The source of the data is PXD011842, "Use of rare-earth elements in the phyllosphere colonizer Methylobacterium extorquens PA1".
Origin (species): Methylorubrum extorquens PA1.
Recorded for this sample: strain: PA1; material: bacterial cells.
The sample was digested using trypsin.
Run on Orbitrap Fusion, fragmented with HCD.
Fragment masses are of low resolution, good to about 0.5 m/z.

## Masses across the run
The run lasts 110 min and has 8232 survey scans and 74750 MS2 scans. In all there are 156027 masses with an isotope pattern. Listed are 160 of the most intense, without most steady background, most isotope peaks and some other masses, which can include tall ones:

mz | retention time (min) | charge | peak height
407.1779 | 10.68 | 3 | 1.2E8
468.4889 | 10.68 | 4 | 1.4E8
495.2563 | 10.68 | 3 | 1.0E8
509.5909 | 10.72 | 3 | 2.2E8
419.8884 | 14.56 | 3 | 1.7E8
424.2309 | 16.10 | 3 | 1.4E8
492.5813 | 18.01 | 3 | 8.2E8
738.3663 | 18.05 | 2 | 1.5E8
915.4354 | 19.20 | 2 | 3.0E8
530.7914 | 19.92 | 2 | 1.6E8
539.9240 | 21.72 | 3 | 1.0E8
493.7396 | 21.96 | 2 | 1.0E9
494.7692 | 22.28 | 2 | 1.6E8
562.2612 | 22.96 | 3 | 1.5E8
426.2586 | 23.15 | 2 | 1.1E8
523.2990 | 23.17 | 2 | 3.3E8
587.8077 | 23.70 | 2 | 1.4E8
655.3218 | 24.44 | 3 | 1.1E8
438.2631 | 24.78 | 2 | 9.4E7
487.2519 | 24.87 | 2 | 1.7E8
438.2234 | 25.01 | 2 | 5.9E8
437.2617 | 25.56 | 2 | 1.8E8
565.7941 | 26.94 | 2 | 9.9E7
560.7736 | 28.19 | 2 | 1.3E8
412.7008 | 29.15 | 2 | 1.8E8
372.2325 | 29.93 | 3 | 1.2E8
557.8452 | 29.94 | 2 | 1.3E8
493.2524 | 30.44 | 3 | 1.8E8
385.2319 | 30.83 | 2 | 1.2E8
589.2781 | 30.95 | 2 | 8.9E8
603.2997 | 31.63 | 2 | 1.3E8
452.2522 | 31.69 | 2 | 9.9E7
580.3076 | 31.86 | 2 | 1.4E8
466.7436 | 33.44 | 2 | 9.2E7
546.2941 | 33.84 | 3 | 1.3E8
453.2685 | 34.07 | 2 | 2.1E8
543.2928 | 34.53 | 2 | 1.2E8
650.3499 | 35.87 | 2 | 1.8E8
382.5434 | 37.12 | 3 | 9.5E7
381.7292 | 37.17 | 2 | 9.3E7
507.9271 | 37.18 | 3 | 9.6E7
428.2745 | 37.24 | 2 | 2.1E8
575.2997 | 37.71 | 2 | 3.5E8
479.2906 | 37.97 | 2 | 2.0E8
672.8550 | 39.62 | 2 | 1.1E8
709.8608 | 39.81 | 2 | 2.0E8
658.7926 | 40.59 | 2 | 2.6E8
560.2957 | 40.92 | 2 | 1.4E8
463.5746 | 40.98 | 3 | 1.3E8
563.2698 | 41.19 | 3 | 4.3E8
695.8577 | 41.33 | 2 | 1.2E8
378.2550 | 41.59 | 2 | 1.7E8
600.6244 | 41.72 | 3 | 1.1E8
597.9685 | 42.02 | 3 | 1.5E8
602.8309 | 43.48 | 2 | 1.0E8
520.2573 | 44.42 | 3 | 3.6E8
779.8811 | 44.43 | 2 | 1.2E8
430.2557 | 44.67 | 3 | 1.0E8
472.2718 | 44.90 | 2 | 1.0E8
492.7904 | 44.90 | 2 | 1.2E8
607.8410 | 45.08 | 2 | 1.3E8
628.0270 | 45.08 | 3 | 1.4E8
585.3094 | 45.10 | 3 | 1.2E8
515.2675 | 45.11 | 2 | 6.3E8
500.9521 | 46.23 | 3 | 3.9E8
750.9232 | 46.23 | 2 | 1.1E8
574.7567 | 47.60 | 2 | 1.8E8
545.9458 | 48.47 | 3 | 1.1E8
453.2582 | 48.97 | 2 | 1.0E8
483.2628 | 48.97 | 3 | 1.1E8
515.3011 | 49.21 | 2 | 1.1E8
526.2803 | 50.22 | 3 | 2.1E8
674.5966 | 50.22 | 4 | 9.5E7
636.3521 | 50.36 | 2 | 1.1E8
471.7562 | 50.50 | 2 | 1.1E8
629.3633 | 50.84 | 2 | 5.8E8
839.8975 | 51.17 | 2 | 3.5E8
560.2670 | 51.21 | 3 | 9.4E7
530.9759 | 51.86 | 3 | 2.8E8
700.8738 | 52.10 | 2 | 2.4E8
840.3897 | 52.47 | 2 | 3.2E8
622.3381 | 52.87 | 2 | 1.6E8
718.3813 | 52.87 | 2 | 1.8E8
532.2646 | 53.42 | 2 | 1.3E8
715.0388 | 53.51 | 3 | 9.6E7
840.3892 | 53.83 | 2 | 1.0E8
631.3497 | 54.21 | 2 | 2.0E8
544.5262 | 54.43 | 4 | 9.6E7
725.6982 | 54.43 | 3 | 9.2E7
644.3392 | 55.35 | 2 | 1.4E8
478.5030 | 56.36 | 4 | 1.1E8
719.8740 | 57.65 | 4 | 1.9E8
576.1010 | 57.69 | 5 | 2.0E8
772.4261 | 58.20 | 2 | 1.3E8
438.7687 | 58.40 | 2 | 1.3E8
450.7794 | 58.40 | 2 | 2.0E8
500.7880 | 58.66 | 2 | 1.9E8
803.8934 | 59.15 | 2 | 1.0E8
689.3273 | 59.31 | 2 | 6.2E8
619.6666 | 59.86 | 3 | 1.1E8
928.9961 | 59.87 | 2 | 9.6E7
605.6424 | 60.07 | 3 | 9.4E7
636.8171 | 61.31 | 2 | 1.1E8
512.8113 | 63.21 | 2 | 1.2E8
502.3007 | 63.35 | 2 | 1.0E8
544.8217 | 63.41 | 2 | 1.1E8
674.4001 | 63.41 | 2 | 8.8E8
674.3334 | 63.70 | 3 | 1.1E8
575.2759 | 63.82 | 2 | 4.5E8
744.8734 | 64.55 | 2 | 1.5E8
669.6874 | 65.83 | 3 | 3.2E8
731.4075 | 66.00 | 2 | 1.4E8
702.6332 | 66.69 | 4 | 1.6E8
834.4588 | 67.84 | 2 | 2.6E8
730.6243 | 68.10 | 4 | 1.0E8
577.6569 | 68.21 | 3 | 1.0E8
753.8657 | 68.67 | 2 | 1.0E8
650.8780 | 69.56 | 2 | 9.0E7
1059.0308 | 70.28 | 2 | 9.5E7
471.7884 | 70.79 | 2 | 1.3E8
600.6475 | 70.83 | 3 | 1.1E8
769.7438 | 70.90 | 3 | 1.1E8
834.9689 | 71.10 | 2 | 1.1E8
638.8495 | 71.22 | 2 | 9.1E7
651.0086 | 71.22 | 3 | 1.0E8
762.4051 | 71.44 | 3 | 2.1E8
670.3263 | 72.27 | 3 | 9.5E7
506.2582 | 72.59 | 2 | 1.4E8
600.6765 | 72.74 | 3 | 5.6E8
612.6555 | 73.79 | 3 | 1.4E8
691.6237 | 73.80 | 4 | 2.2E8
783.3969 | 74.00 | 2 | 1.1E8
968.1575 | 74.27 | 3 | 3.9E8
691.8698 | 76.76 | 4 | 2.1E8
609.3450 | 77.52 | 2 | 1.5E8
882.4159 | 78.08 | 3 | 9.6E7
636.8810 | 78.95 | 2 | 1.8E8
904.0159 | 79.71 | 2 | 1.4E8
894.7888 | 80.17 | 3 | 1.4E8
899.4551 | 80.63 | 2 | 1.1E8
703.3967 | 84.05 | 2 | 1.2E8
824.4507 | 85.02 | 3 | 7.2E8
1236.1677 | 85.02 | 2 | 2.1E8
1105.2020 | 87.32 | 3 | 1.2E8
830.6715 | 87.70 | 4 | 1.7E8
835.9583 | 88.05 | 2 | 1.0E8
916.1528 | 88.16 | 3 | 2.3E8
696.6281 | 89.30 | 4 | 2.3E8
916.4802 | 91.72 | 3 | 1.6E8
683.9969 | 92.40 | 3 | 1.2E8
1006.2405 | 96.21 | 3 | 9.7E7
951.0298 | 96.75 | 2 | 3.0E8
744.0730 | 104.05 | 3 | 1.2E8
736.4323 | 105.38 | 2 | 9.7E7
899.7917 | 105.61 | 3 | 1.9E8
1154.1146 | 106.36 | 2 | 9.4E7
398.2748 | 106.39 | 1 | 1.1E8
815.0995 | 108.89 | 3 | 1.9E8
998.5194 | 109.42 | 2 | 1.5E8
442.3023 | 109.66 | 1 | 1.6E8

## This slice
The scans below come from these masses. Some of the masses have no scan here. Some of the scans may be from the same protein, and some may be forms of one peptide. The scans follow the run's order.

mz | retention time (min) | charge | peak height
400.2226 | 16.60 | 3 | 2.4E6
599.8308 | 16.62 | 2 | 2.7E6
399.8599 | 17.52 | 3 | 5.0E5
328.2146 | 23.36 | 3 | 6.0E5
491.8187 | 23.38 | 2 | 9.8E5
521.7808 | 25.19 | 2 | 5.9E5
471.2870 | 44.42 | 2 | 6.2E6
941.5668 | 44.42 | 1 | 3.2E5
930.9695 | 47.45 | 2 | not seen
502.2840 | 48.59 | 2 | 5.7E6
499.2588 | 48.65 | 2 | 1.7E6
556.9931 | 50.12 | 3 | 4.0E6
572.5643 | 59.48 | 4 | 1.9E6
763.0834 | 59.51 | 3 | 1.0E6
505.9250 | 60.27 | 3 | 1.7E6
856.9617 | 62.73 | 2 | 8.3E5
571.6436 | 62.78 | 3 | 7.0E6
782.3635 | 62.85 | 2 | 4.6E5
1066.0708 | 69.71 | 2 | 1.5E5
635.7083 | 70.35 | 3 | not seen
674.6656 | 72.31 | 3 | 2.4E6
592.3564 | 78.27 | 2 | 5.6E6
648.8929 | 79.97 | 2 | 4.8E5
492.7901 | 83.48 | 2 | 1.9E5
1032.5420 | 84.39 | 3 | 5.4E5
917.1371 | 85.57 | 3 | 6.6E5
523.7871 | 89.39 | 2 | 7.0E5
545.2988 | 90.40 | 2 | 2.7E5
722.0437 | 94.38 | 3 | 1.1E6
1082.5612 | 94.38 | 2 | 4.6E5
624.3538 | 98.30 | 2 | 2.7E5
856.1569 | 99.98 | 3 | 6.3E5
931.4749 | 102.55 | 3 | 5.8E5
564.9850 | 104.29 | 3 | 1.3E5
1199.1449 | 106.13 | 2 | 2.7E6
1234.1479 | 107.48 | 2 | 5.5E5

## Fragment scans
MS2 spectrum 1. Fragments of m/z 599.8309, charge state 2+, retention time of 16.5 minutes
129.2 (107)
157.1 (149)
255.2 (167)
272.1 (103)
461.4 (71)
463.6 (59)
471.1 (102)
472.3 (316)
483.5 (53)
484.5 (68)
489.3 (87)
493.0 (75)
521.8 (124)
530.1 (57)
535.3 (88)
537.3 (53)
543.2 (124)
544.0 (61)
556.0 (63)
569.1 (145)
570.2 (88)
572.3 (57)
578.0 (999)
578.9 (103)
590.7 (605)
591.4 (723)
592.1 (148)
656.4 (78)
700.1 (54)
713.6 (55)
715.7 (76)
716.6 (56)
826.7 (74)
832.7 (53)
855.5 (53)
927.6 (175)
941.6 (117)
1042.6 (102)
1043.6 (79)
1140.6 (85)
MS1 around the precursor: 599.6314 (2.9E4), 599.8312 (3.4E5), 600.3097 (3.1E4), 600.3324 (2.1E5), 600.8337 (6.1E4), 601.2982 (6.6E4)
Assignment: RTPETQLTPR (firm)
From: Two component transcriptional regulator (mxcE, A0A2N9AJF2, Methylorubrum extorquens)
Peaks accounted for: parent-H2O 2+ 590.7; b8 927.6; y2-NH3 255.2; y1-H2O 157.1; y9 2+ 521.8; y8 941.6; a1 129.2; y2 272.1; y9 1042.6; y8 2+ 471.1; y9 isotope 1043.6; y6 715.7; b4 484.5; b6 713.6

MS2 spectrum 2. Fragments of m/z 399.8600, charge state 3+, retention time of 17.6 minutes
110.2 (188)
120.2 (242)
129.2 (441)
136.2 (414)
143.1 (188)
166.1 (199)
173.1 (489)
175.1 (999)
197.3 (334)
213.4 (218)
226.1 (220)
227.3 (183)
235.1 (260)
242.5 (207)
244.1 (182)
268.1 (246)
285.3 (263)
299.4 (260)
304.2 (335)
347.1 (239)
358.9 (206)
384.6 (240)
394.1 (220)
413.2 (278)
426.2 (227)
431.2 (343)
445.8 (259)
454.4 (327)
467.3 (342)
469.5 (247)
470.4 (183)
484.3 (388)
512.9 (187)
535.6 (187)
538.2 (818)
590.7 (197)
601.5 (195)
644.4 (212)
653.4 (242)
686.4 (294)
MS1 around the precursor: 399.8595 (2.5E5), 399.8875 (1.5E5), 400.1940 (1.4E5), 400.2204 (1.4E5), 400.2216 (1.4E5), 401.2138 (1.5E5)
Assignment: QRYPDAYER (firm)
From: Glucose-6-phosphate 1-dehydrogenase (zwf, A0AAX3WGV1, Methylorubrum extorquens)
Peaks accounted for: y1 175.1; y4 538.2; imm Y 136.2; y3 467.3; y2 304.2; b2 285.3; y5 653.4; parent-H2O 3+ 394.1; b2 2+ 143.1; y8 2+ 535.6

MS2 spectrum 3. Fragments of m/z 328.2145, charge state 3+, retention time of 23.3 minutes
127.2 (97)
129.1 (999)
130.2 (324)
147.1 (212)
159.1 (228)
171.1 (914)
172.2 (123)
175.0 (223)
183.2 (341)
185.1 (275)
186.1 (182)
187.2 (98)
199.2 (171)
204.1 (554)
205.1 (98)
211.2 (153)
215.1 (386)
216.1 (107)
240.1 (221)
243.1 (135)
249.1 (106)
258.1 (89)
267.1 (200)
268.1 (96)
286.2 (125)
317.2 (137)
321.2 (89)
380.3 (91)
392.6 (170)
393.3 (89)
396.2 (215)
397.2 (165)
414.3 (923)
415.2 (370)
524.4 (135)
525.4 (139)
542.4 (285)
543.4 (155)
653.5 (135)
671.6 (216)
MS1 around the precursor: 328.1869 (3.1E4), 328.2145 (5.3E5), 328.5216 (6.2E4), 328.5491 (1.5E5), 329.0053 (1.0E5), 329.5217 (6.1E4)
Assignment: VVLEKPIGK (firm)
From: Glucose-6-phosphate 1-dehydrogenase (zwf, A0AAX3WGV1, Methylorubrum extorquens)
Peaks accounted for: y1-H2O 129.1; y4 414.3; a2 171.1; y2 204.1; y5 542.4; y3 2+ 159.1; y6 671.6; y1 147.1; b2 199.2; y5-NH3 525.4; y3 317.2

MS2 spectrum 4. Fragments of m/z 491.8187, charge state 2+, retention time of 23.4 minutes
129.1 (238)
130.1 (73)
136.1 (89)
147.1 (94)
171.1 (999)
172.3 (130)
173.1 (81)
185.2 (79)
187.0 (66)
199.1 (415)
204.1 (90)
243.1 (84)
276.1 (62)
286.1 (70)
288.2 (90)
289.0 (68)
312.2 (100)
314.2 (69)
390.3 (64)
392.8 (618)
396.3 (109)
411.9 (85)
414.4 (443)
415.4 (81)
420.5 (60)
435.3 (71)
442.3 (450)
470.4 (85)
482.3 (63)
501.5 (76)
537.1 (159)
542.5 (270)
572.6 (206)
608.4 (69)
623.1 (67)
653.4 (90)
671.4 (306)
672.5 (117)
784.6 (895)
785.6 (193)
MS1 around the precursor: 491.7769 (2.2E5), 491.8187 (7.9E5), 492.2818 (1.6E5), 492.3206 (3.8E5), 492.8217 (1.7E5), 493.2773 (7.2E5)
The same neutral mass as scan 3, in a different charge state and at about the same time. Recurring here: scan 3's b2, y1, y2, y4, y5 and y6.
Assignment: VVLEKPIGK (firm)
From: Glucose-6-phosphate 1-dehydrogenase (zwf, A0AAX3WGV1, Methylorubrum extorquens)
Peaks accounted for: a2 171.1; y7 784.6; y7 2+ 392.8; y8 2+ 442.3; y4 414.4; b2 199.1; y6 671.4; y5 542.5; y1-H2O 129.1; y7 isotope 785.6; y6 isotope 672.5; y4-H2O 396.3; b3 312.2; y1 147.1; y6-H2O 653.4; y2 204.1; y4 isotope 415.4; b7 2+ 390.3

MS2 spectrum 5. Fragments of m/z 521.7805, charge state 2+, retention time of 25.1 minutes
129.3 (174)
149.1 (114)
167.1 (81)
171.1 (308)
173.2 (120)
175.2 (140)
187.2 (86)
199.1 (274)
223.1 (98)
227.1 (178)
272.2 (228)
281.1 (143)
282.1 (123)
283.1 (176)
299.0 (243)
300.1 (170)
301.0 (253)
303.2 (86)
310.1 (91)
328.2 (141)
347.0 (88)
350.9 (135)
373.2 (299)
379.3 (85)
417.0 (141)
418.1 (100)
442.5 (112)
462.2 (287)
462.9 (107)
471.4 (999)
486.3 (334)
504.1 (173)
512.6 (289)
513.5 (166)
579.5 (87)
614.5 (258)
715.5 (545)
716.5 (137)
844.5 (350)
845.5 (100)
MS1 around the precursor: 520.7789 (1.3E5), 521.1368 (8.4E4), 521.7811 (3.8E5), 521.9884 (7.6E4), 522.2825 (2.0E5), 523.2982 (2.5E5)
Against scan 1, the neutral mass is about 156.10 Da lighter. The peaks in common include that scan's y2, y6 and y8 2+. Moved by the same mass: that scan's b4 to 328.2 (b3 here).
Assignment: TPETQLTPR (firm)
From: Two component transcriptional regulator (mxcE, A0A2N9AJF2, Methylorubrum extorquens)
Peaks accounted for: y8 2+ 471.4; y6 715.5; y7 844.5; y4 486.3; a2 171.1; y3 373.2; b2 199.1; y5 614.5; y2 272.2; b3 328.2; y1 175.2; y6 isotope 716.5; y7 isotope 845.5; b3-H2O 310.1

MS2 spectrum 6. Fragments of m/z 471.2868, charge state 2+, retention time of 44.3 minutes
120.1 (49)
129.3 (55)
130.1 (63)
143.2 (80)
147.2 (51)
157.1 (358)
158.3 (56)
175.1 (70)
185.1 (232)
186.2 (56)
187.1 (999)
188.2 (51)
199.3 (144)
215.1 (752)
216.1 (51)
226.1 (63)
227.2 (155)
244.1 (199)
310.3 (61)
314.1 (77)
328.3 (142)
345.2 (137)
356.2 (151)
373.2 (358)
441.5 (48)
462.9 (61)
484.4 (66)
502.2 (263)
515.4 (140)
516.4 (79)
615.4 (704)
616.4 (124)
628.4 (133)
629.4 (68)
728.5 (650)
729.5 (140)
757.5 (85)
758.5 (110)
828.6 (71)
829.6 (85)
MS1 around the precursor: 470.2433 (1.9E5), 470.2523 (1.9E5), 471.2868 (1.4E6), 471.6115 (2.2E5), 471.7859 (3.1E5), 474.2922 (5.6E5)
Assignment: LAELGITPK (firm)
From: Uncharacterized protein (KEC54_02110, A0A2N9AZ19, Methylorubrum extorquens)
Peaks accounted for: a2 157.1; b2 185.1; y2 244.1; y2-NH3 227.2; y3-NH3 328.3; y5 515.4; y3 345.2; y6 628.4; y7 757.5; b3 314.1; y8 828.6; y6 isotope 629.4; b5 484.4; y1-NH3 130.1; y2-H2O 226.1; y1 147.2

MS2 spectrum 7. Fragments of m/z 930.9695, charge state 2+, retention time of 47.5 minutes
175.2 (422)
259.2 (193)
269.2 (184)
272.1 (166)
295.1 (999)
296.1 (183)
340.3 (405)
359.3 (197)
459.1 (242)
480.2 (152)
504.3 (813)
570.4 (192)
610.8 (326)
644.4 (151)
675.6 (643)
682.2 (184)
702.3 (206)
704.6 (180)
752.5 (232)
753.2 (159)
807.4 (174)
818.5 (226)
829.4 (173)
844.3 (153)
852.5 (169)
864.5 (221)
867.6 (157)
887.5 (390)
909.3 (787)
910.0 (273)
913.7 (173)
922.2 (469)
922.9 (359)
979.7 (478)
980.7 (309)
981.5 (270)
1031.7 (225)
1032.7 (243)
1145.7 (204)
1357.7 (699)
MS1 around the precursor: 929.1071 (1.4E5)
Assignment: VAILDEARESTGDTVER (good)
From: DNA topoisomerase 4 subunit B (parE, A0AAX3WA19, Methylorubrum extorquens)
Peaks accounted for: y4 504.3; b13 1357.7; y12 2+ 675.6; b9-H2O 979.7; parent-H2O 2+ 922.2; y1 175.2; parent-NH3 2+ 922.9; y11 2+ 610.8; b9-H2O isotope 980.7; y8 864.5

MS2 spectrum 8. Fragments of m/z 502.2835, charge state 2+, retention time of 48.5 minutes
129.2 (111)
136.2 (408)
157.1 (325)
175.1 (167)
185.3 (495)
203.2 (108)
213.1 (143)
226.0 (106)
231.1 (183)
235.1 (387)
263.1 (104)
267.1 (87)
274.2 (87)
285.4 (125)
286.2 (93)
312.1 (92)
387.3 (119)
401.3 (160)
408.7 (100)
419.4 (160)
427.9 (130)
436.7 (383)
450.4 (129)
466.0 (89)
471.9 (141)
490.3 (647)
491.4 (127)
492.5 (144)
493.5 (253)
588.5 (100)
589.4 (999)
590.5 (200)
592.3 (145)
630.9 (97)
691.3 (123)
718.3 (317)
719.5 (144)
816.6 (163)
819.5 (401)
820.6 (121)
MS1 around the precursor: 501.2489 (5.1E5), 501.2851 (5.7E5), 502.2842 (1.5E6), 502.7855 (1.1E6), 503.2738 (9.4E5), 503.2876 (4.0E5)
Assignment: LATEVAMLR (firm)
From: Two component transcriptional regulator (mxcE, A0A2N9AJF2, Methylorubrum extorquens)
Peaks accounted for: y5 589.4; y4 490.3; b2 185.3; y7 819.5; a2 or y1-H2O 157.1; y6 718.3; parent-H2O 2+ 493.5; y5 isotope 590.5; y1 175.1; y3-H2O or y7-H2O 2+ 401.3; y3 419.4; y6 isotope 719.5; y4 isotope 491.4; y7 isotope 820.6

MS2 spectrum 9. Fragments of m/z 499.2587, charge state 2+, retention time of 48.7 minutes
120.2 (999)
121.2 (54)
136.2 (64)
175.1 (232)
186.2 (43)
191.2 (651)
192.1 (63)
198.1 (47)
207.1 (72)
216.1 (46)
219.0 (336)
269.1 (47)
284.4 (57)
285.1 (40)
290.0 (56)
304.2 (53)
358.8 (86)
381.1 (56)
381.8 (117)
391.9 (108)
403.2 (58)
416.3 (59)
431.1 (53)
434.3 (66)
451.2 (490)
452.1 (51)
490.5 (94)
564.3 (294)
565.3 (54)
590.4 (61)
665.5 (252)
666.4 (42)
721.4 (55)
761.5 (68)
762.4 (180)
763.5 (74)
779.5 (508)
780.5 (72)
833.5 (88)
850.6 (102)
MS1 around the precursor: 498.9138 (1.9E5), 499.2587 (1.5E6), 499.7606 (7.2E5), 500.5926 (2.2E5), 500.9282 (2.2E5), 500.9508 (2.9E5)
Assignment: FANTIFER (firm)
From: Glucose-6-phosphate 1-dehydrogenase (zwf, A0AAX3WGV1, Methylorubrum extorquens)
Peaks accounted for: a2 191.2; y6 779.5; y3 451.2; b2 219.0; y4 564.3; y5 665.5; y1 175.1; y6-NH3 762.4; y7 850.6; parent-H2O 2+ 490.5; y7-NH3 833.5; y6-NH3 isotope 763.5; y6 isotope 780.5; y6-H2O 761.5; b4-H2O 416.3; y4 isotope 565.3; y2 304.2; y3 isotope 452.1

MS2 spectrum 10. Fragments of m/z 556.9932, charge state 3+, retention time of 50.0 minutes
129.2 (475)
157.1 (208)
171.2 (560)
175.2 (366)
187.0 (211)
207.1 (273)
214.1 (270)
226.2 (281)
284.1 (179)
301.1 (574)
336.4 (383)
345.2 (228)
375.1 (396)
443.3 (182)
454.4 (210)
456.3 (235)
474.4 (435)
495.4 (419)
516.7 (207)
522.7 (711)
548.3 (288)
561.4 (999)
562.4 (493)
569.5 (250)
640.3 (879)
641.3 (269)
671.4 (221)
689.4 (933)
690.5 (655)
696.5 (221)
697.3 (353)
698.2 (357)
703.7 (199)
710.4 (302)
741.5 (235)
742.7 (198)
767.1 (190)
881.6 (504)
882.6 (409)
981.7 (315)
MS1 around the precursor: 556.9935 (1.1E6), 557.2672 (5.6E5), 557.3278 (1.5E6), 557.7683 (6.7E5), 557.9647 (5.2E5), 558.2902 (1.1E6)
Assignment: ALKPITAADVQSVTVR (firm)
From: Glucose-6-phosphate 1-dehydrogenase (zwf, A0AAX3WGV1, Methylorubrum extorquens)
Peaks accounted for: y5 561.4; y6 689.4; b9 881.6; y5 isotope 562.4; y4 474.4; y1 175.2; b14 2+ 698.2; y4-H2O 456.3; y6 2+ 345.2; y6-H2O 671.4; y14 2+ 742.7; y8-H2O 2+ 443.3

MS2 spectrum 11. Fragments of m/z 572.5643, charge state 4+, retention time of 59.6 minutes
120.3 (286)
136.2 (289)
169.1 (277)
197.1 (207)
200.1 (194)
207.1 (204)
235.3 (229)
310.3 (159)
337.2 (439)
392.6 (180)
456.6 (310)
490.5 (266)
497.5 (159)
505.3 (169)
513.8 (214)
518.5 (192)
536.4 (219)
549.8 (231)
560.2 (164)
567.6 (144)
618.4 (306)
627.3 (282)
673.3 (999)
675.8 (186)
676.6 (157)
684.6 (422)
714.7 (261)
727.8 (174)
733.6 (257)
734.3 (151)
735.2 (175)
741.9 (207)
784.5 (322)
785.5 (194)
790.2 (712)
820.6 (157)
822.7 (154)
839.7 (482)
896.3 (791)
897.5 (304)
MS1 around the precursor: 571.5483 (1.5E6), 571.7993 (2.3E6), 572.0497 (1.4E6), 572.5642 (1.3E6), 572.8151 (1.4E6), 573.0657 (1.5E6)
Assignment: GAATPVLVIDDHPIVLQGC[Carbamidomethyl]RR (good)
From: Two component transcriptional regulator (mxcE, A0A2N9AJF2, Methylorubrum extorquens)
Peaks accounted for: y15 2+ 896.3; y13 2+ 790.2; y14 2+ 839.7; y10 2+ 618.4; y12 2+ 733.6; y9 2+ 549.8; b3 200.1; y11 2+ 675.8; y14 3+ 560.2

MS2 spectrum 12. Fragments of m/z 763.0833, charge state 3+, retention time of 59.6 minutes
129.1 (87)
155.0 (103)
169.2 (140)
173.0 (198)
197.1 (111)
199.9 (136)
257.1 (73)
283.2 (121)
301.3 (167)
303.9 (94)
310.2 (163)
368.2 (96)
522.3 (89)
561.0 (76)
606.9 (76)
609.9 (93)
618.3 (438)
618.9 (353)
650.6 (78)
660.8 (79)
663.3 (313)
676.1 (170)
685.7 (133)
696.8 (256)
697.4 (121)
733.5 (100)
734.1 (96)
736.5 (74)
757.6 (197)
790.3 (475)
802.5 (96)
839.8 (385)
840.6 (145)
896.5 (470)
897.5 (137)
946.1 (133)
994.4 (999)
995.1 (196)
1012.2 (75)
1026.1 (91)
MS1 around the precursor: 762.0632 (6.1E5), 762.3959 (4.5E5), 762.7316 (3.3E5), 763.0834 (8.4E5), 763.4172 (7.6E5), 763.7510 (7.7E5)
The same neutral mass as scan 11, at another charge and at about the same time. Shared peaks include that scan's b3, y10 2+, y12 2+, y13 2+ and y14 2+.
Assignment: GAATPVLVIDDHPIVLQGC[Carbamidomethyl]RR (good)
From: Two component transcriptional regulator (mxcE, A0A2N9AJF2, Methylorubrum extorquens)
Peaks accounted for: y17 2+ 994.4; y13 2+ 790.3; y10 2+ 618.3; y14 2+ 839.8; y17 3+ 663.3; y18 3+ 696.8; y5 676.1; b3 199.9; y12 2+ 733.5; b2 129.1

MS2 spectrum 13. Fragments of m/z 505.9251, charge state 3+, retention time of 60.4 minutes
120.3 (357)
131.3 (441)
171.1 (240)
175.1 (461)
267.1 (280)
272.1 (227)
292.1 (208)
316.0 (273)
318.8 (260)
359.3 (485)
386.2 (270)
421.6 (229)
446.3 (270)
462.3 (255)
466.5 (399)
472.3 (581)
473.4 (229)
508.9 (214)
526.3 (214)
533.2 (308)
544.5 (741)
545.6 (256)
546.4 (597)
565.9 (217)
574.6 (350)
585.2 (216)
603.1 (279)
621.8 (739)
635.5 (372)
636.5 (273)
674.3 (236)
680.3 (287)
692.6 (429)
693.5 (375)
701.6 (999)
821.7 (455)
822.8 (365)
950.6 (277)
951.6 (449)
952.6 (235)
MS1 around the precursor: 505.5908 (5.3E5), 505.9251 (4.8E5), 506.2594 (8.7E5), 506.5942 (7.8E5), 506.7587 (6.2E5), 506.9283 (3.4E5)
Assignment: [Acetyl]-MSAAPASLDDRLAR (tentative)
From: tRNA(Ile)-lysidine synthase (tilS, A0A2N9AHW5, Methylorubrum extorquens), if the peptide is right
Peaks accounted for: y3 359.3; y1 175.1; y8 3+ or y5 2+ 316.0; b8 2+ 386.2; y9 2+ 508.9

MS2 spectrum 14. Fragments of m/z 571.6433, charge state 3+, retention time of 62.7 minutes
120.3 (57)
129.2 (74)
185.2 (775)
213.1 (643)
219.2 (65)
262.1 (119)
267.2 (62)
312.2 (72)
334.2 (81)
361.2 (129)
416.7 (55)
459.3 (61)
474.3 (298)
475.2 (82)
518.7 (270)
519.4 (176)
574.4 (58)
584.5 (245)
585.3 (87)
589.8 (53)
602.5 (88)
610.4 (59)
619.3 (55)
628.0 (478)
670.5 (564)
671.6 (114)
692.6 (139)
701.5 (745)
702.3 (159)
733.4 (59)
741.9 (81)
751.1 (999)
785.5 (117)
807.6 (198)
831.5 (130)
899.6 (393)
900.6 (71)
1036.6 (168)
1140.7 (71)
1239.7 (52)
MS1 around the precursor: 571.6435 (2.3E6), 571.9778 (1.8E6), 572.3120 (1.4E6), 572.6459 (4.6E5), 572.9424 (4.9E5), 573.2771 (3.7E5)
Assignment: VLVFSMHNDPVIVSR (firm)
From: Two component transcriptional regulator (mxcE, A0A2N9AJF2, Methylorubrum extorquens)
Peaks accounted for: y13 2+ 751.1; a2 185.2; y12 2+ 701.5; b2 213.1; y6 670.5; y11 2+ 628.0; y8 899.6; y4 474.3; y9 2+ 518.7; y10 2+ 584.5; y14 2+ 807.6; y9 1036.6; y12-H2O 2+ 692.6; y3 361.2; y2 262.1; y7 785.5; y6 isotope 671.6; y4 isotope 475.2; y13-H2O 2+ 741.9; b3 312.2; y8 isotope 900.6; b10 1140.7; b4 459.3; b11 1239.7

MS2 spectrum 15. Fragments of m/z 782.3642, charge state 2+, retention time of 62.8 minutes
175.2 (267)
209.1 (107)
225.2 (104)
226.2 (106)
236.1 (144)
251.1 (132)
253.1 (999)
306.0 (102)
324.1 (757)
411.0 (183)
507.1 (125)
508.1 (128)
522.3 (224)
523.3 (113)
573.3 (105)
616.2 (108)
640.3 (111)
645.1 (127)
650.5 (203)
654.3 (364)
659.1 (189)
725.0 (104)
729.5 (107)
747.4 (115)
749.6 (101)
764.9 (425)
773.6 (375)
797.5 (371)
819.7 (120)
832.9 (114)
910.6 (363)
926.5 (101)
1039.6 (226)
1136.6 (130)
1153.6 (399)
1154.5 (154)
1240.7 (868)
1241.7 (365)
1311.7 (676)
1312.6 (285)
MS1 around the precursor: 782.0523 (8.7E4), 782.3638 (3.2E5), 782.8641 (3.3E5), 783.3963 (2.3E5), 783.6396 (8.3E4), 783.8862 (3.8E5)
Assignment: DHASNELFQAFER (firm)
From: Two component transcriptional regulator (mxcE, A0A2N9AJF2, Methylorubrum extorquens)
Peaks accounted for: b2 253.1; y10 1240.7; b3 324.1; y11 1311.7; y9 1153.6; parent-H2O 2+ 773.6; y6 797.5; y10 isotope 1241.7; b6 654.3; y7 910.6; y11 isotope 1312.6; y1 175.2; y8 1039.6; y4 522.3; y5 650.5; y9 isotope 1154.5; b2-NH3 236.1; y9-NH3 1136.6; b5-NH3 508.1; b5-H2O 507.1; y12 2+ 725.0; a2 225.2; b3-H2O 306.0

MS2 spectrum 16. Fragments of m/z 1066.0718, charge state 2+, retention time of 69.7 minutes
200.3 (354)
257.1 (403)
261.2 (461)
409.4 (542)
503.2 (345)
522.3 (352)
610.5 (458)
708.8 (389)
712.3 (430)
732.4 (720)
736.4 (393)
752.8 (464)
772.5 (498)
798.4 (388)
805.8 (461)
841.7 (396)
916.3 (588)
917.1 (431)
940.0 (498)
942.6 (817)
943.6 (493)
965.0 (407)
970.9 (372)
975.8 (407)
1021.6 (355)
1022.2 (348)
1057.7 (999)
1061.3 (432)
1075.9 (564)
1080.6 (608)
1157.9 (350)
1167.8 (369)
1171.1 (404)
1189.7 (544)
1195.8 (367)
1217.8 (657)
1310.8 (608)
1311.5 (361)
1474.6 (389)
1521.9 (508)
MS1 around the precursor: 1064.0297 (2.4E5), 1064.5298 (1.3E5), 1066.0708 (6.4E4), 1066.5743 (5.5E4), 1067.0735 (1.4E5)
Assignment: GAATPVLVIDDHPIVLQGC[Carbamidomethyl]R (good)
From: Two component transcriptional regulator (mxcE, A0A2N9AJF2, Methylorubrum extorquens)
Peaks accounted for: y8 942.6; y6 732.4; y16 2+ 916.3; b12 1189.7; y13 1521.9; y8 isotope 943.6; b7 610.5

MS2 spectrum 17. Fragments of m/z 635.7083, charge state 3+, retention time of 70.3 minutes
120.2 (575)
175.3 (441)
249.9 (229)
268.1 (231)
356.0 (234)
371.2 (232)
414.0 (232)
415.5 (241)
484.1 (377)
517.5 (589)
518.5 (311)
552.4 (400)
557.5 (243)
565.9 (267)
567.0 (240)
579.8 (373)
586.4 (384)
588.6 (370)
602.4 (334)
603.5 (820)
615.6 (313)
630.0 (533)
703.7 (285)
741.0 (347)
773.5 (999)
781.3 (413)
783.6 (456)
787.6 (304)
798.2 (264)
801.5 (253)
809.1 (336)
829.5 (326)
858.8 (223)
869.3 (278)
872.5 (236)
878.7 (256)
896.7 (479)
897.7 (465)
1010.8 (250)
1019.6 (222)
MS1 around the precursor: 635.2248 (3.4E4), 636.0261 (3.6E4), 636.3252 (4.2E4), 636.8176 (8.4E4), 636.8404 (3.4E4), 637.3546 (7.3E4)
Assignment: VRTLAELIHVAVTQAQR (firm)
From: Two component transcriptional regulator (mxcE, A0A2N9AJF2, Methylorubrum extorquens)
Peaks accounted for: y7 773.5; y5 603.5; b9 2+ 517.5; parent-H2O 3+ 630.0; b8 896.7; b7 783.6; y1 175.3; b11 2+ 602.4; b8-H2O 878.7; y8 872.5

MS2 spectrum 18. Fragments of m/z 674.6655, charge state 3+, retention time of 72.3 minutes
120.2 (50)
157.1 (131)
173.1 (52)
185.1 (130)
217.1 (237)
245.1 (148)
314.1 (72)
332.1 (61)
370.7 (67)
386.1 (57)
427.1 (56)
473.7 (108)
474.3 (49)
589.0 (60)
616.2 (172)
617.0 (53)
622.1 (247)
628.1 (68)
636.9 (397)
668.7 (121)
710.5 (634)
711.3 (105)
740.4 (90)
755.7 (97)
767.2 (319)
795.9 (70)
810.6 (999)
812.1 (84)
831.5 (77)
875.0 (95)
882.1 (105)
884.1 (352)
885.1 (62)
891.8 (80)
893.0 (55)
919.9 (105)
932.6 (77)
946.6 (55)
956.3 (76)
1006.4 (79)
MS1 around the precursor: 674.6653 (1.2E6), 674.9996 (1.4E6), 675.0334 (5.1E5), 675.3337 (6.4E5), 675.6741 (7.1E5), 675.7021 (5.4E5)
Assignment: ASPFSIFPNDAFGREPNR (firm)
From: Glucose-6-phosphate 1-dehydrogenase (zwf, A0AAX3WGV1, Methylorubrum extorquens)
Peaks accounted for: y14 2+ 810.6; y12 2+ 710.5; y11 2+ 636.9; y15 2+ 884.1; y13 2+ 767.2; y16 3+ 622.1; y16-H2O 3+ 616.2; y1-H2O 157.1; parent-H2O 3+ 668.7; y8 2+ 473.7; y15-H2O 2+ 875.0; y16 2+ 932.6; y3 386.1; y8 946.6; imm F 120.2

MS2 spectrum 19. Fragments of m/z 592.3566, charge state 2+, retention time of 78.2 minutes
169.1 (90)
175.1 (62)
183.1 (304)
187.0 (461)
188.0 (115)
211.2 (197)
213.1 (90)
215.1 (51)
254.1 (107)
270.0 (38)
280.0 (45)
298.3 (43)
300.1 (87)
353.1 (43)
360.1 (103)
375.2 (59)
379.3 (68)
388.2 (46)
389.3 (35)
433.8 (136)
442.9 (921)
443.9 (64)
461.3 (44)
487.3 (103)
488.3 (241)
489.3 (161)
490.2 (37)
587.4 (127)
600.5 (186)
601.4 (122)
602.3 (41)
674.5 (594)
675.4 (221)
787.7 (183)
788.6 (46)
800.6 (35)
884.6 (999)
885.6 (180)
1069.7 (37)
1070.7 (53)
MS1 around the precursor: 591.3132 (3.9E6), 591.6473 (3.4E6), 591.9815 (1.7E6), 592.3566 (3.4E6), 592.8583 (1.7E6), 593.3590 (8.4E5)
Assignment: EGIPLSVISLR (firm)
From: Uncharacterized protein (KEC54_02110, A0A2N9AZ19, Methylorubrum extorquens)
Peaks accounted for: y8 884.6; y8 2+ 442.9; y6 674.5; b2 187.0; y4 488.3; y6 isotope 675.4; y7 787.7; y8 isotope 885.6; y8-H2O 2+ 433.8; y5 587.4; b2-H2O 169.1; b3 300.1; b4-H2O 379.3; y1 175.1; y3 375.2; y7 isotope 788.6

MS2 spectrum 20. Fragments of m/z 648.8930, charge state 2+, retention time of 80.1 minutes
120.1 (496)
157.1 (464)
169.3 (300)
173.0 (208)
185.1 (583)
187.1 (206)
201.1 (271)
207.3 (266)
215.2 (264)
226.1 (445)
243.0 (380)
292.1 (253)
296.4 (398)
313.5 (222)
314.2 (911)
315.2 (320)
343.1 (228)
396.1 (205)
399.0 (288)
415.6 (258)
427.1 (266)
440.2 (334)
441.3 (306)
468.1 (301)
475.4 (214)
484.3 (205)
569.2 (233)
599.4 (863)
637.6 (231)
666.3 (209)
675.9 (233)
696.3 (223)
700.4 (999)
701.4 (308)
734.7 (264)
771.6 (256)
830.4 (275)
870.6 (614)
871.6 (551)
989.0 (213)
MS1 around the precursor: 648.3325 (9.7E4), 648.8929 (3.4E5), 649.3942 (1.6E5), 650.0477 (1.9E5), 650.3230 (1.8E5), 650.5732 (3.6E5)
Against scan 6, the neutral mass is about 355.21 Da heavier. Shared peaks include scan 6's b2, b3 and b5. Shifted by that mass: scan 6's y2 to 599.4 (y5 here), y3 to 700.4 (y6 here), y5 to 870.6 (y8 here).
Assignment: LAELGITPKLEL (firm)
From: Uncharacterized protein (KEC54_02110, A0A2N9AZ19, Methylorubrum extorquens)
Peaks accounted for: y6 700.4; b3 314.2; y5 599.4; y8 870.6; b2 185.1; a2 157.1; y6 isotope 701.4; b5 484.3

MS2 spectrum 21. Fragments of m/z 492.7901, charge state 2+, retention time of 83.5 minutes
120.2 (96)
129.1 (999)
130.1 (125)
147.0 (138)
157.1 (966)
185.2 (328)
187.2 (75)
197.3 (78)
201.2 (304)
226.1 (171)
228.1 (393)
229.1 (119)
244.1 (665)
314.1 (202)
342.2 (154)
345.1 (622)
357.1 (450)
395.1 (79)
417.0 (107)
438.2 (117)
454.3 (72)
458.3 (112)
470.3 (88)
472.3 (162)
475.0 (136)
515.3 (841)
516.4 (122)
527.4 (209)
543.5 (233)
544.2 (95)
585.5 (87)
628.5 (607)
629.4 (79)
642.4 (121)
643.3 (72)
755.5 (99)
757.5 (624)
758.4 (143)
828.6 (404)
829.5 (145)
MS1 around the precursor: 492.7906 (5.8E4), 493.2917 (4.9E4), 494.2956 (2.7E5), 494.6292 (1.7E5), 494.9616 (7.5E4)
Compared with scan 6, the neutral mass is about 43.01 Da heavier. The peaks in common include scan 6's y1, y2, y3, y5, y6, y7 and y8. Shifted by that mass: scan 6's b2 to 228.1, b3 to 357.1, b5 to 527.4.
Assignment: [Carbamyl]-LAELGITPK (good)
From: Uncharacterized protein (KEC54_02110, A0A2N9AZ19, Methylorubrum extorquens)
Peaks accounted for: a1 129.1; b1 157.1; y5 515.3; y2 244.1; y7 757.5; y3 345.1; y6 628.5; b3 357.1; y8 828.6; b2 228.1; b5 527.4; y2-H2O 226.1; y8 isotope 829.5; y7 isotope 758.4; y1 147.0; y5 isotope 516.4; y4 458.3; b4 470.3; y6 isotope 629.4

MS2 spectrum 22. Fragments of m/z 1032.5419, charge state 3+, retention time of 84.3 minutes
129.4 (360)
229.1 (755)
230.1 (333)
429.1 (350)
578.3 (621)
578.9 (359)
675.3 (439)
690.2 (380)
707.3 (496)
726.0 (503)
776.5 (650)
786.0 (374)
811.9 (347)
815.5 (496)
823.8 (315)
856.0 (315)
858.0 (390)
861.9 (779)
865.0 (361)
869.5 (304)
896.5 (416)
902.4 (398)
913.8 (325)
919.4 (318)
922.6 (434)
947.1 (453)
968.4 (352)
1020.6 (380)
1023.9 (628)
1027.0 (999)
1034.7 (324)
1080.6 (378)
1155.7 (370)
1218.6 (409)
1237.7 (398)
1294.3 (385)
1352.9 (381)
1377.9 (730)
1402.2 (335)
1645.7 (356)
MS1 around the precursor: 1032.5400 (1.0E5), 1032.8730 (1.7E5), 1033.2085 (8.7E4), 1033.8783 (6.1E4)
Assignment: unidentified

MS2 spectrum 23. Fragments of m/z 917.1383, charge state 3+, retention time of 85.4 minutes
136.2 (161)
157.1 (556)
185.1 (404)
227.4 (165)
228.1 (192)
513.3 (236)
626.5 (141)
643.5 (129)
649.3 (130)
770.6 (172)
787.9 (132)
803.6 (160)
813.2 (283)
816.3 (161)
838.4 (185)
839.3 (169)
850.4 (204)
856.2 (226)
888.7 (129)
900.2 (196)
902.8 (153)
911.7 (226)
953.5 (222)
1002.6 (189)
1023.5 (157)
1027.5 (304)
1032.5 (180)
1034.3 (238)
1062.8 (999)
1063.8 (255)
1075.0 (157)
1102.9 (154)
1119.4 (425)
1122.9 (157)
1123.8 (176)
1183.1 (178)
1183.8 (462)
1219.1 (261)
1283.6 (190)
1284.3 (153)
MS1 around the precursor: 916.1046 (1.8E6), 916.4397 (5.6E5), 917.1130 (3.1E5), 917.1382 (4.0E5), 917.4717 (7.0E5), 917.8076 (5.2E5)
Assignment: ALEAGALGYVLKDHASNELFQAFER (good)
From: Two component transcriptional regulator (mxcE, A0A2N9AJF2, Methylorubrum extorquens)
Peaks accounted for: y18 2+ 1062.8; a2 or y1-H2O 157.1; y19 2+ 1119.4; b2 185.1; y22 2+ 1219.1; y17 2+ 1034.3; b6 513.3; b17 2+ 856.2; y23 2+ or b13-H2O 1283.6; y21 2+ 1183.1; imm Y 136.2; b23 3+ 816.3; y15 2+ 902.8; b7 626.5

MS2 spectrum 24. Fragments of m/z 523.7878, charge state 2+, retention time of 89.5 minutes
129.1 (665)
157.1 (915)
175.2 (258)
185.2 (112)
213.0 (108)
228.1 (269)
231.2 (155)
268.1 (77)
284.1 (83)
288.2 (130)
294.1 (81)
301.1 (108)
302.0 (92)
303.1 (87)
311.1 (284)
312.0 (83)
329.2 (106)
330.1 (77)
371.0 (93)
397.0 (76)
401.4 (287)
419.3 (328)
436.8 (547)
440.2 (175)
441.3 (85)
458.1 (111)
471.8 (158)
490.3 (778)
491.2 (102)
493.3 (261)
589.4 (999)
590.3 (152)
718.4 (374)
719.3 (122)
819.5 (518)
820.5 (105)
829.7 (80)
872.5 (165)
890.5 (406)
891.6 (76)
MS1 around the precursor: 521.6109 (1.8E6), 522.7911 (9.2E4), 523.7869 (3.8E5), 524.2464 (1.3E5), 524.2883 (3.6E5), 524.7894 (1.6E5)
Compared with scan 8, the neutral mass is about 43.01 Da heavier. Recurring here: that scan's y1, y3, y4, y5, y6 and y7. Moved by the same mass: that scan's b2 to 228.1.
Assignment: [Carbamyl]-LATEVAMLR (good)
From: Two component transcriptional regulator (mxcE, A0A2N9AJF2, Methylorubrum extorquens)
Peaks accounted for: y5 589.4; b1 157.1; y4 490.3; a1 129.1; y7 819.5; y8 890.5; y6 718.4; y3 419.3; y3-H2O or y7-H2O 2+ 401.4; b3-H2O 311.1; b2 228.1; y1 175.2; b4-H2O 440.2; b8 872.5; y5 isotope 590.3; y2 288.2; y6 isotope 719.3; a3 301.1; b3 329.2; y7 isotope 820.5; y4 isotope 491.2; y8 isotope 891.6

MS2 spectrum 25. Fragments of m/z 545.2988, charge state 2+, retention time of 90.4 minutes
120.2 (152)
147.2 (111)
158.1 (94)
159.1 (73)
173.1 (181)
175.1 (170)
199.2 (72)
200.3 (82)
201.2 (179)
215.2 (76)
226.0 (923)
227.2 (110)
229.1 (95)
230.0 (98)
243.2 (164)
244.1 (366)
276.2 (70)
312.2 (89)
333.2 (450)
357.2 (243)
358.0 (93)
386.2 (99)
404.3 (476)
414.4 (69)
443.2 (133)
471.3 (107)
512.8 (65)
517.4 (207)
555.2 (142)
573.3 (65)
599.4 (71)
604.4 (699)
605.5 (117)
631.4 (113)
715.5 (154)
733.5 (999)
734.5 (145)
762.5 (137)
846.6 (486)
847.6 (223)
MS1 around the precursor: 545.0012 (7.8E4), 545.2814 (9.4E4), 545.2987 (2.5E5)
Assignment: DKLATVEASR (firm)
From: DNA topoisomerase 4 subunit B (parE, A0AAX3WA19, Methylorubrum extorquens)
Peaks accounted for: y7 733.5; y8 846.6; y3 333.2; b2 244.1; b3 357.2; y8 isotope 847.6; y1 175.1; y7 isotope 734.5; y1-NH3 158.1

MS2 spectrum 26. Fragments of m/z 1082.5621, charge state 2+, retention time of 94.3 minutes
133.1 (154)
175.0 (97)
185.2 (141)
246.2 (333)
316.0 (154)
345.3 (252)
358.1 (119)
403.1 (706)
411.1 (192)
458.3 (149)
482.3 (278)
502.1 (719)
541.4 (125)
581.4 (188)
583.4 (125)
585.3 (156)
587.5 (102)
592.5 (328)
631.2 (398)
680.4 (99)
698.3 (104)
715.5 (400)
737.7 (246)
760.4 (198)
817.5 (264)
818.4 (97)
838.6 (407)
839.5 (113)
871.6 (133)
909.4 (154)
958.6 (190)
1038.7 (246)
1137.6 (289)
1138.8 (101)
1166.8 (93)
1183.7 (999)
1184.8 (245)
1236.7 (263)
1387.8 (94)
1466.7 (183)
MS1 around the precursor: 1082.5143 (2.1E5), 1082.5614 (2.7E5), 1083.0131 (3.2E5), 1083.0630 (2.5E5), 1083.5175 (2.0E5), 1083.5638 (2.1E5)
Assignment: VLEDAGIETVVEATGVVSGYR (firm)
From: Two component transcriptional regulator (mxcE, A0A2N9AJF2, Methylorubrum extorquens)
Peaks accounted for: y8 838.6; y11 1137.6; y4 482.3; y12 1236.7; y7 737.7; y10 1038.7; y5 581.4; y14 1466.7; b6 585.3; y9 909.4; a2 185.2; y8 isotope 839.5; b7 698.3; y11 isotope 1138.8; y6 or b7-H2O 680.4; y1 175.0

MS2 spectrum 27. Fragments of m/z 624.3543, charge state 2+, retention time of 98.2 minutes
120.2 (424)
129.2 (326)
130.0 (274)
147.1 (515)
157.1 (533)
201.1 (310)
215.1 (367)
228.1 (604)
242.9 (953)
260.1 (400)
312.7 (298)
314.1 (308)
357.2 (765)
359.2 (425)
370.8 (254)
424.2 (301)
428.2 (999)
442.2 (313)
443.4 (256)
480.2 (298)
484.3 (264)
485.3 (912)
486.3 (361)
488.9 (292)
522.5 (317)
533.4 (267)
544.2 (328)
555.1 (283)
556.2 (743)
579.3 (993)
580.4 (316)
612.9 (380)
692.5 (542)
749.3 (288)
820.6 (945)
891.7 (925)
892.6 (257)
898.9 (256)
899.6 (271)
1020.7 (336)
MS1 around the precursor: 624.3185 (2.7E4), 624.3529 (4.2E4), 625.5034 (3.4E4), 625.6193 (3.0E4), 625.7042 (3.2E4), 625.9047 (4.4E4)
Assignment: [Carbamyl]-ALEAGALGYVLK (good)
From: Two component transcriptional regulator (mxcE, A0A2N9AJF2, Methylorubrum extorquens)
Peaks accounted for: b4 428.2; y5 579.3; y8 820.6; y9 891.7; b5 485.3; b3 357.2; b6 556.2; b2 228.1; y6 692.5; y1 147.1; y3 359.2; y2 260.1; b5 isotope 486.3; y10 1020.7; y1-H2O 129.2; y4 522.5; y5 isotope 580.4; y9 isotope 892.6

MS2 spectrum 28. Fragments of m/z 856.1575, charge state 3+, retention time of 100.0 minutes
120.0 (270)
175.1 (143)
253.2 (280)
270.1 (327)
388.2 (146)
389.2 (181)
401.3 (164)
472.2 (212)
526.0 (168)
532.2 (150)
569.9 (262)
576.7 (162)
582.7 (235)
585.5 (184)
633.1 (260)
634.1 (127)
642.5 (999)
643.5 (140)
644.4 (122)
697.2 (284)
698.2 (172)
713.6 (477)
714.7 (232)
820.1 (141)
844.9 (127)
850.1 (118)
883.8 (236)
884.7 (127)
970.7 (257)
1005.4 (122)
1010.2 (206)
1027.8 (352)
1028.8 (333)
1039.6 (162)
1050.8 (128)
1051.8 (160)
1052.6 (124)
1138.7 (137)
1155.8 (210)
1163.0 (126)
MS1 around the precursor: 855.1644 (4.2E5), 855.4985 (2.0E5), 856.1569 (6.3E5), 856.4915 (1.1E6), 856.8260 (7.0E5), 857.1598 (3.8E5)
Assignment: LRPPVVIC[Carbamidomethyl]DLTFQGSGLAGLALIR (firm)
From: Two component transcriptional regulator (mxcE, A0A2N9AJF2, Methylorubrum extorquens)
Peaks accounted for: y6 642.5; y7 713.6; y11 1027.8; b2 or y2-H2O 270.1; b2-NH3 253.2; imm F 120.0; b11 2+ 633.1; y10 970.7; y9 883.8; b10 2+ 582.7; y7 isotope 714.7; y4 472.2; y12 1155.8; y5 585.5; b9 2+ 526.0; y3 401.3; b7 2+ 388.2; y1 175.1; y6 isotope 643.5; y12-NH3 1138.7; b9 1050.8; y9 isotope 884.7

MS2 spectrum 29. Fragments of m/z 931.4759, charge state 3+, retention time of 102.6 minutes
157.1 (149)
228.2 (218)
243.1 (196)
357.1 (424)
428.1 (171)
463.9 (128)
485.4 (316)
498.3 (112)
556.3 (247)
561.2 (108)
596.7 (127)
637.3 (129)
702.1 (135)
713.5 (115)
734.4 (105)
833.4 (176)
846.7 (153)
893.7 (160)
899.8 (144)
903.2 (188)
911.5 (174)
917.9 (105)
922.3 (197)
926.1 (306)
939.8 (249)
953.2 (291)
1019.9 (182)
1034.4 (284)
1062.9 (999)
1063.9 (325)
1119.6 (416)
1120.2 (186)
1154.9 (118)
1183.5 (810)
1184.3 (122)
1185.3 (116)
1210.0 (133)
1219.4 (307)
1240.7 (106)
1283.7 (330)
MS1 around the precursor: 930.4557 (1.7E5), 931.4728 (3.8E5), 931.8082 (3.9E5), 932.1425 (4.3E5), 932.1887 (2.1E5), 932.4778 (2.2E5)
Assignment: [Carbamyl]-ALEAGALGYVLKDHASNELFQAFER (tentative)
From: Two component transcriptional regulator (mxcE, A0A2N9AJF2, Methylorubrum extorquens), if the peptide is right
Peaks accounted for: y18 2+ 1062.9; y21 2+ 1183.5; b3 357.1; y19 2+ 1119.6; b5 485.4; y17 2+ 1034.4; b6 556.3; b2 228.2; y15 2+ 903.2; b4 428.1; y14 2+ 846.7; y1-H2O 157.1; y20 2+ 1154.9; y10 1240.7

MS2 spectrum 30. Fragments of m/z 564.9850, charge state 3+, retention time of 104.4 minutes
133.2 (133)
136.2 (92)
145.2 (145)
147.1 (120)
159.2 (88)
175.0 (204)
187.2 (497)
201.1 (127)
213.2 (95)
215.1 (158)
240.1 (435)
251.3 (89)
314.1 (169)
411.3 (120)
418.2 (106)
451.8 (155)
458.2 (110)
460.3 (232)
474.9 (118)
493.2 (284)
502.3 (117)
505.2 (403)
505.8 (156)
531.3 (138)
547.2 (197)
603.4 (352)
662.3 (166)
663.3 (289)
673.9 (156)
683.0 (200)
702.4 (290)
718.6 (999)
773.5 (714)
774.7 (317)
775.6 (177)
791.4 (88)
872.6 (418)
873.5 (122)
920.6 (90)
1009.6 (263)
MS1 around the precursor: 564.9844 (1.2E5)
Relative to scan 17, the neutral mass is about 212.17 Da lighter. Shared peaks include scan 17's y1, y5, y7 and y8. Shifted by that mass, divided by the ion's charge: scan 17's b9 2+ to 411.3 (b7 2+ here).
Assignment: [Carbamyl]-TLAELIHVAVTQAQR (good)
From: Two component transcriptional regulator (mxcE, A0A2N9AJF2, Methylorubrum extorquens)
Peaks accounted for: y13 2+ 718.6; y7 773.5; y8 872.6; y9 2+ 505.2; y5 603.4; y6 702.4; y9 1009.6; y1 175.0; y12 2+ 683.0; y12-H2O 2+ 673.9; b1 145.2; y8 isotope 873.5; b7 2+ 411.3; y4 502.3; b4 458.2; b8 920.6

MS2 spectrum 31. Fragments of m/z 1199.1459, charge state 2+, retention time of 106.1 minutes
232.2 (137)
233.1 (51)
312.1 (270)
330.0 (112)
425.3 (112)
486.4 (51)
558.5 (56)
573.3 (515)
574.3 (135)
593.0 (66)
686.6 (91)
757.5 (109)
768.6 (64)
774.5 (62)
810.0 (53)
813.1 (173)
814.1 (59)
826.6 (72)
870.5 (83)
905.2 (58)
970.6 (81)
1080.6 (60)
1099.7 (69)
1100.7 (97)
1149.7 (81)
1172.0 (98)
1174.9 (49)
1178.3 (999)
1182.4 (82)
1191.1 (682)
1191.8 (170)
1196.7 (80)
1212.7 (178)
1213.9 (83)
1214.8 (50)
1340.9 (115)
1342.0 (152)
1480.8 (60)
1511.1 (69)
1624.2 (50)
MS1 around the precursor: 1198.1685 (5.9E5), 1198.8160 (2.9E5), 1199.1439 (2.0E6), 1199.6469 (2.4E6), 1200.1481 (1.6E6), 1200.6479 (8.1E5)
Assignment: no peptide assigned

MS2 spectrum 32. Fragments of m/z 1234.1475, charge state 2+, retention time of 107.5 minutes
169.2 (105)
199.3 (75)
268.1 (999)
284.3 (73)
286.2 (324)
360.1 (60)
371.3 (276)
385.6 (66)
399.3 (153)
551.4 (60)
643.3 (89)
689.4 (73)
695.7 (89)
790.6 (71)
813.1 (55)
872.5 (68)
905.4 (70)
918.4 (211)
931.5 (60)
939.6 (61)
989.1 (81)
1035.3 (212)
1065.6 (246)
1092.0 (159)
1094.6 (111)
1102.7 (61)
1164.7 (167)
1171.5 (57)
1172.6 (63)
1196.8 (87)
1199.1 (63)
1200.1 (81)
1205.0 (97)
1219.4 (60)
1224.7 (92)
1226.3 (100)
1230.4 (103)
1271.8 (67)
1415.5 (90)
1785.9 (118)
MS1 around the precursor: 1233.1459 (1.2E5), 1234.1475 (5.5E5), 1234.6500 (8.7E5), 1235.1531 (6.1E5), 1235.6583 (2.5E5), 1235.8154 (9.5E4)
Assignment: ATIIPVSPFDYVVFGATGDLTQR (good)
From: Glucose-6-phosphate 1-dehydrogenase (zwf, A0AAX3WGV1, Methylorubrum extorquens)
Peaks accounted for: b3-H2O 268.1; b3 286.2; a4 371.3; y10 1065.6; y19 2+ 1035.3; y9 918.4; y11 1164.7; y20 2+ 1092.0; b4 399.3; y16 1785.9; y6 689.4; y7 790.6

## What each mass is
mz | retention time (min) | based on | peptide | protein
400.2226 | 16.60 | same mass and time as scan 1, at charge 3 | RTPETQLTPR | mxcE
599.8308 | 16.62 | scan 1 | RTPETQLTPR | mxcE
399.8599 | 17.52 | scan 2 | QRYPDAYER | zwf
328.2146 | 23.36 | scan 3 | VVLEKPIGK | zwf
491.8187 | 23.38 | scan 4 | VVLEKPIGK | zwf
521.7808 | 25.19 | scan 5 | TPETQLTPR | mxcE
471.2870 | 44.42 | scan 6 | LAELGITPK | Uncharacterized protein (A0A2N9AZ19)
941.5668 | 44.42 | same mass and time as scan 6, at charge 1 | LAELGITPK | Uncharacterized protein (A0A2N9AZ19)
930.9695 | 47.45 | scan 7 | VAILDEARESTGDTVER | parE
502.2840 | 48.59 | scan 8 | LATEVAMLR | mxcE
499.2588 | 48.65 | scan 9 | FANTIFER | zwf
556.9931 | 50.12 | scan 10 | ALKPITAADVQSVTVR | zwf
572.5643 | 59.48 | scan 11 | GAATPVLVIDDHPIVLQGC[Carbamidomethyl]RR | mxcE
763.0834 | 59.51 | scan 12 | GAATPVLVIDDHPIVLQGC[Carbamidomethyl]RR | mxcE
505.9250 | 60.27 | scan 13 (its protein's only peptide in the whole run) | [Acetyl]-MSAAPASLDDRLAR (only a guess) | tilS, if the peptide is right (rests on one peptide)
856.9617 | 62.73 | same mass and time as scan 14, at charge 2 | VLVFSMHNDPVIVSR | mxcE
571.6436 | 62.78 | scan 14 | VLVFSMHNDPVIVSR | mxcE
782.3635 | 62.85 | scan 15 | DHASNELFQAFER | mxcE
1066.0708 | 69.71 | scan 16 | GAATPVLVIDDHPIVLQGC[Carbamidomethyl]R | mxcE
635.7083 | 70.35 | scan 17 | VRTLAELIHVAVTQAQR | mxcE
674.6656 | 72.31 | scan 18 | ASPFSIFPNDAFGREPNR | zwf
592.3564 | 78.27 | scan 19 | EGIPLSVISLR | Uncharacterized protein (A0A2N9AZ19)
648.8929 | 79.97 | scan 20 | LAELGITPKLEL | Uncharacterized protein (A0A2N9AZ19)
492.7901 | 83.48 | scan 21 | [Carbamyl]-LAELGITPK | Uncharacterized protein (A0A2N9AZ19)
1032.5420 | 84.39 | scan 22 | unknown | -
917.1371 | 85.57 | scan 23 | ALEAGALGYVLKDHASNELFQAFER | mxcE
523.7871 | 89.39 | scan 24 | [Carbamyl]-LATEVAMLR | mxcE
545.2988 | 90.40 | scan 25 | DKLATVEASR | parE
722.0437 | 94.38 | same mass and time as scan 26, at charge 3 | VLEDAGIETVVEATGVVSGYR | mxcE
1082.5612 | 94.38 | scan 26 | VLEDAGIETVVEATGVVSGYR | mxcE
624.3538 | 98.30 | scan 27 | [Carbamyl]-ALEAGALGYVLK | mxcE
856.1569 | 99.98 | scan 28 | LRPPVVIC[Carbamidomethyl]DLTFQGSGLAGLALIR | mxcE
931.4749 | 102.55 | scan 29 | [Carbamyl]-ALEAGALGYVLKDHASNELFQAFER (only a guess) | mxcE, if the peptide is right
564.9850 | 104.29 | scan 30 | [Carbamyl]-TLAELIHVAVTQAQR | mxcE
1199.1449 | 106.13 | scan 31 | unknown | -
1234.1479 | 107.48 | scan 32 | ATIIPVSPFDYVVFGATGDLTQR | zwf

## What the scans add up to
- Scans 1, 5, 8, 11, 12, 14, 15, 16, 17, 23, 24, 26, 27, 28 and 30: 13 peptides of Two component transcriptional regulator (mxcE, A0A2N9AJF2, Methylorubrum extorquens). These scans cover residues 17-58, 63-86, 97-136, 148-156, 161-170 and 211-227 of its 229 residues. Scan 29 may belong here too.
- Scans 2, 3, 4, 9, 10, 18 and 32: 6 peptides of Glucose-6-phosphate 1-dehydrogenase (zwf, A0AAX3WGV1, Methylorubrum extorquens). These scans cover residues 2-24, 145-153, 194-201, 272-287, 356-373 and 415-423 of its 492 residues.
- Scans 6, 19, 20 and 21: 3 peptides of Uncharacterized protein (KEC54_02110, A0A2N9AZ19, Methylorubrum extorquens). These scans cover residues 21-31 and 43-54 of its 54 residues.
- Scans 7 and 25: 2 peptides of DNA topoisomerase 4 subunit B (parE, A0AAX3WA19, Methylorubrum extorquens). These scans cover residues 386-395 and 642-658 of its 685 residues.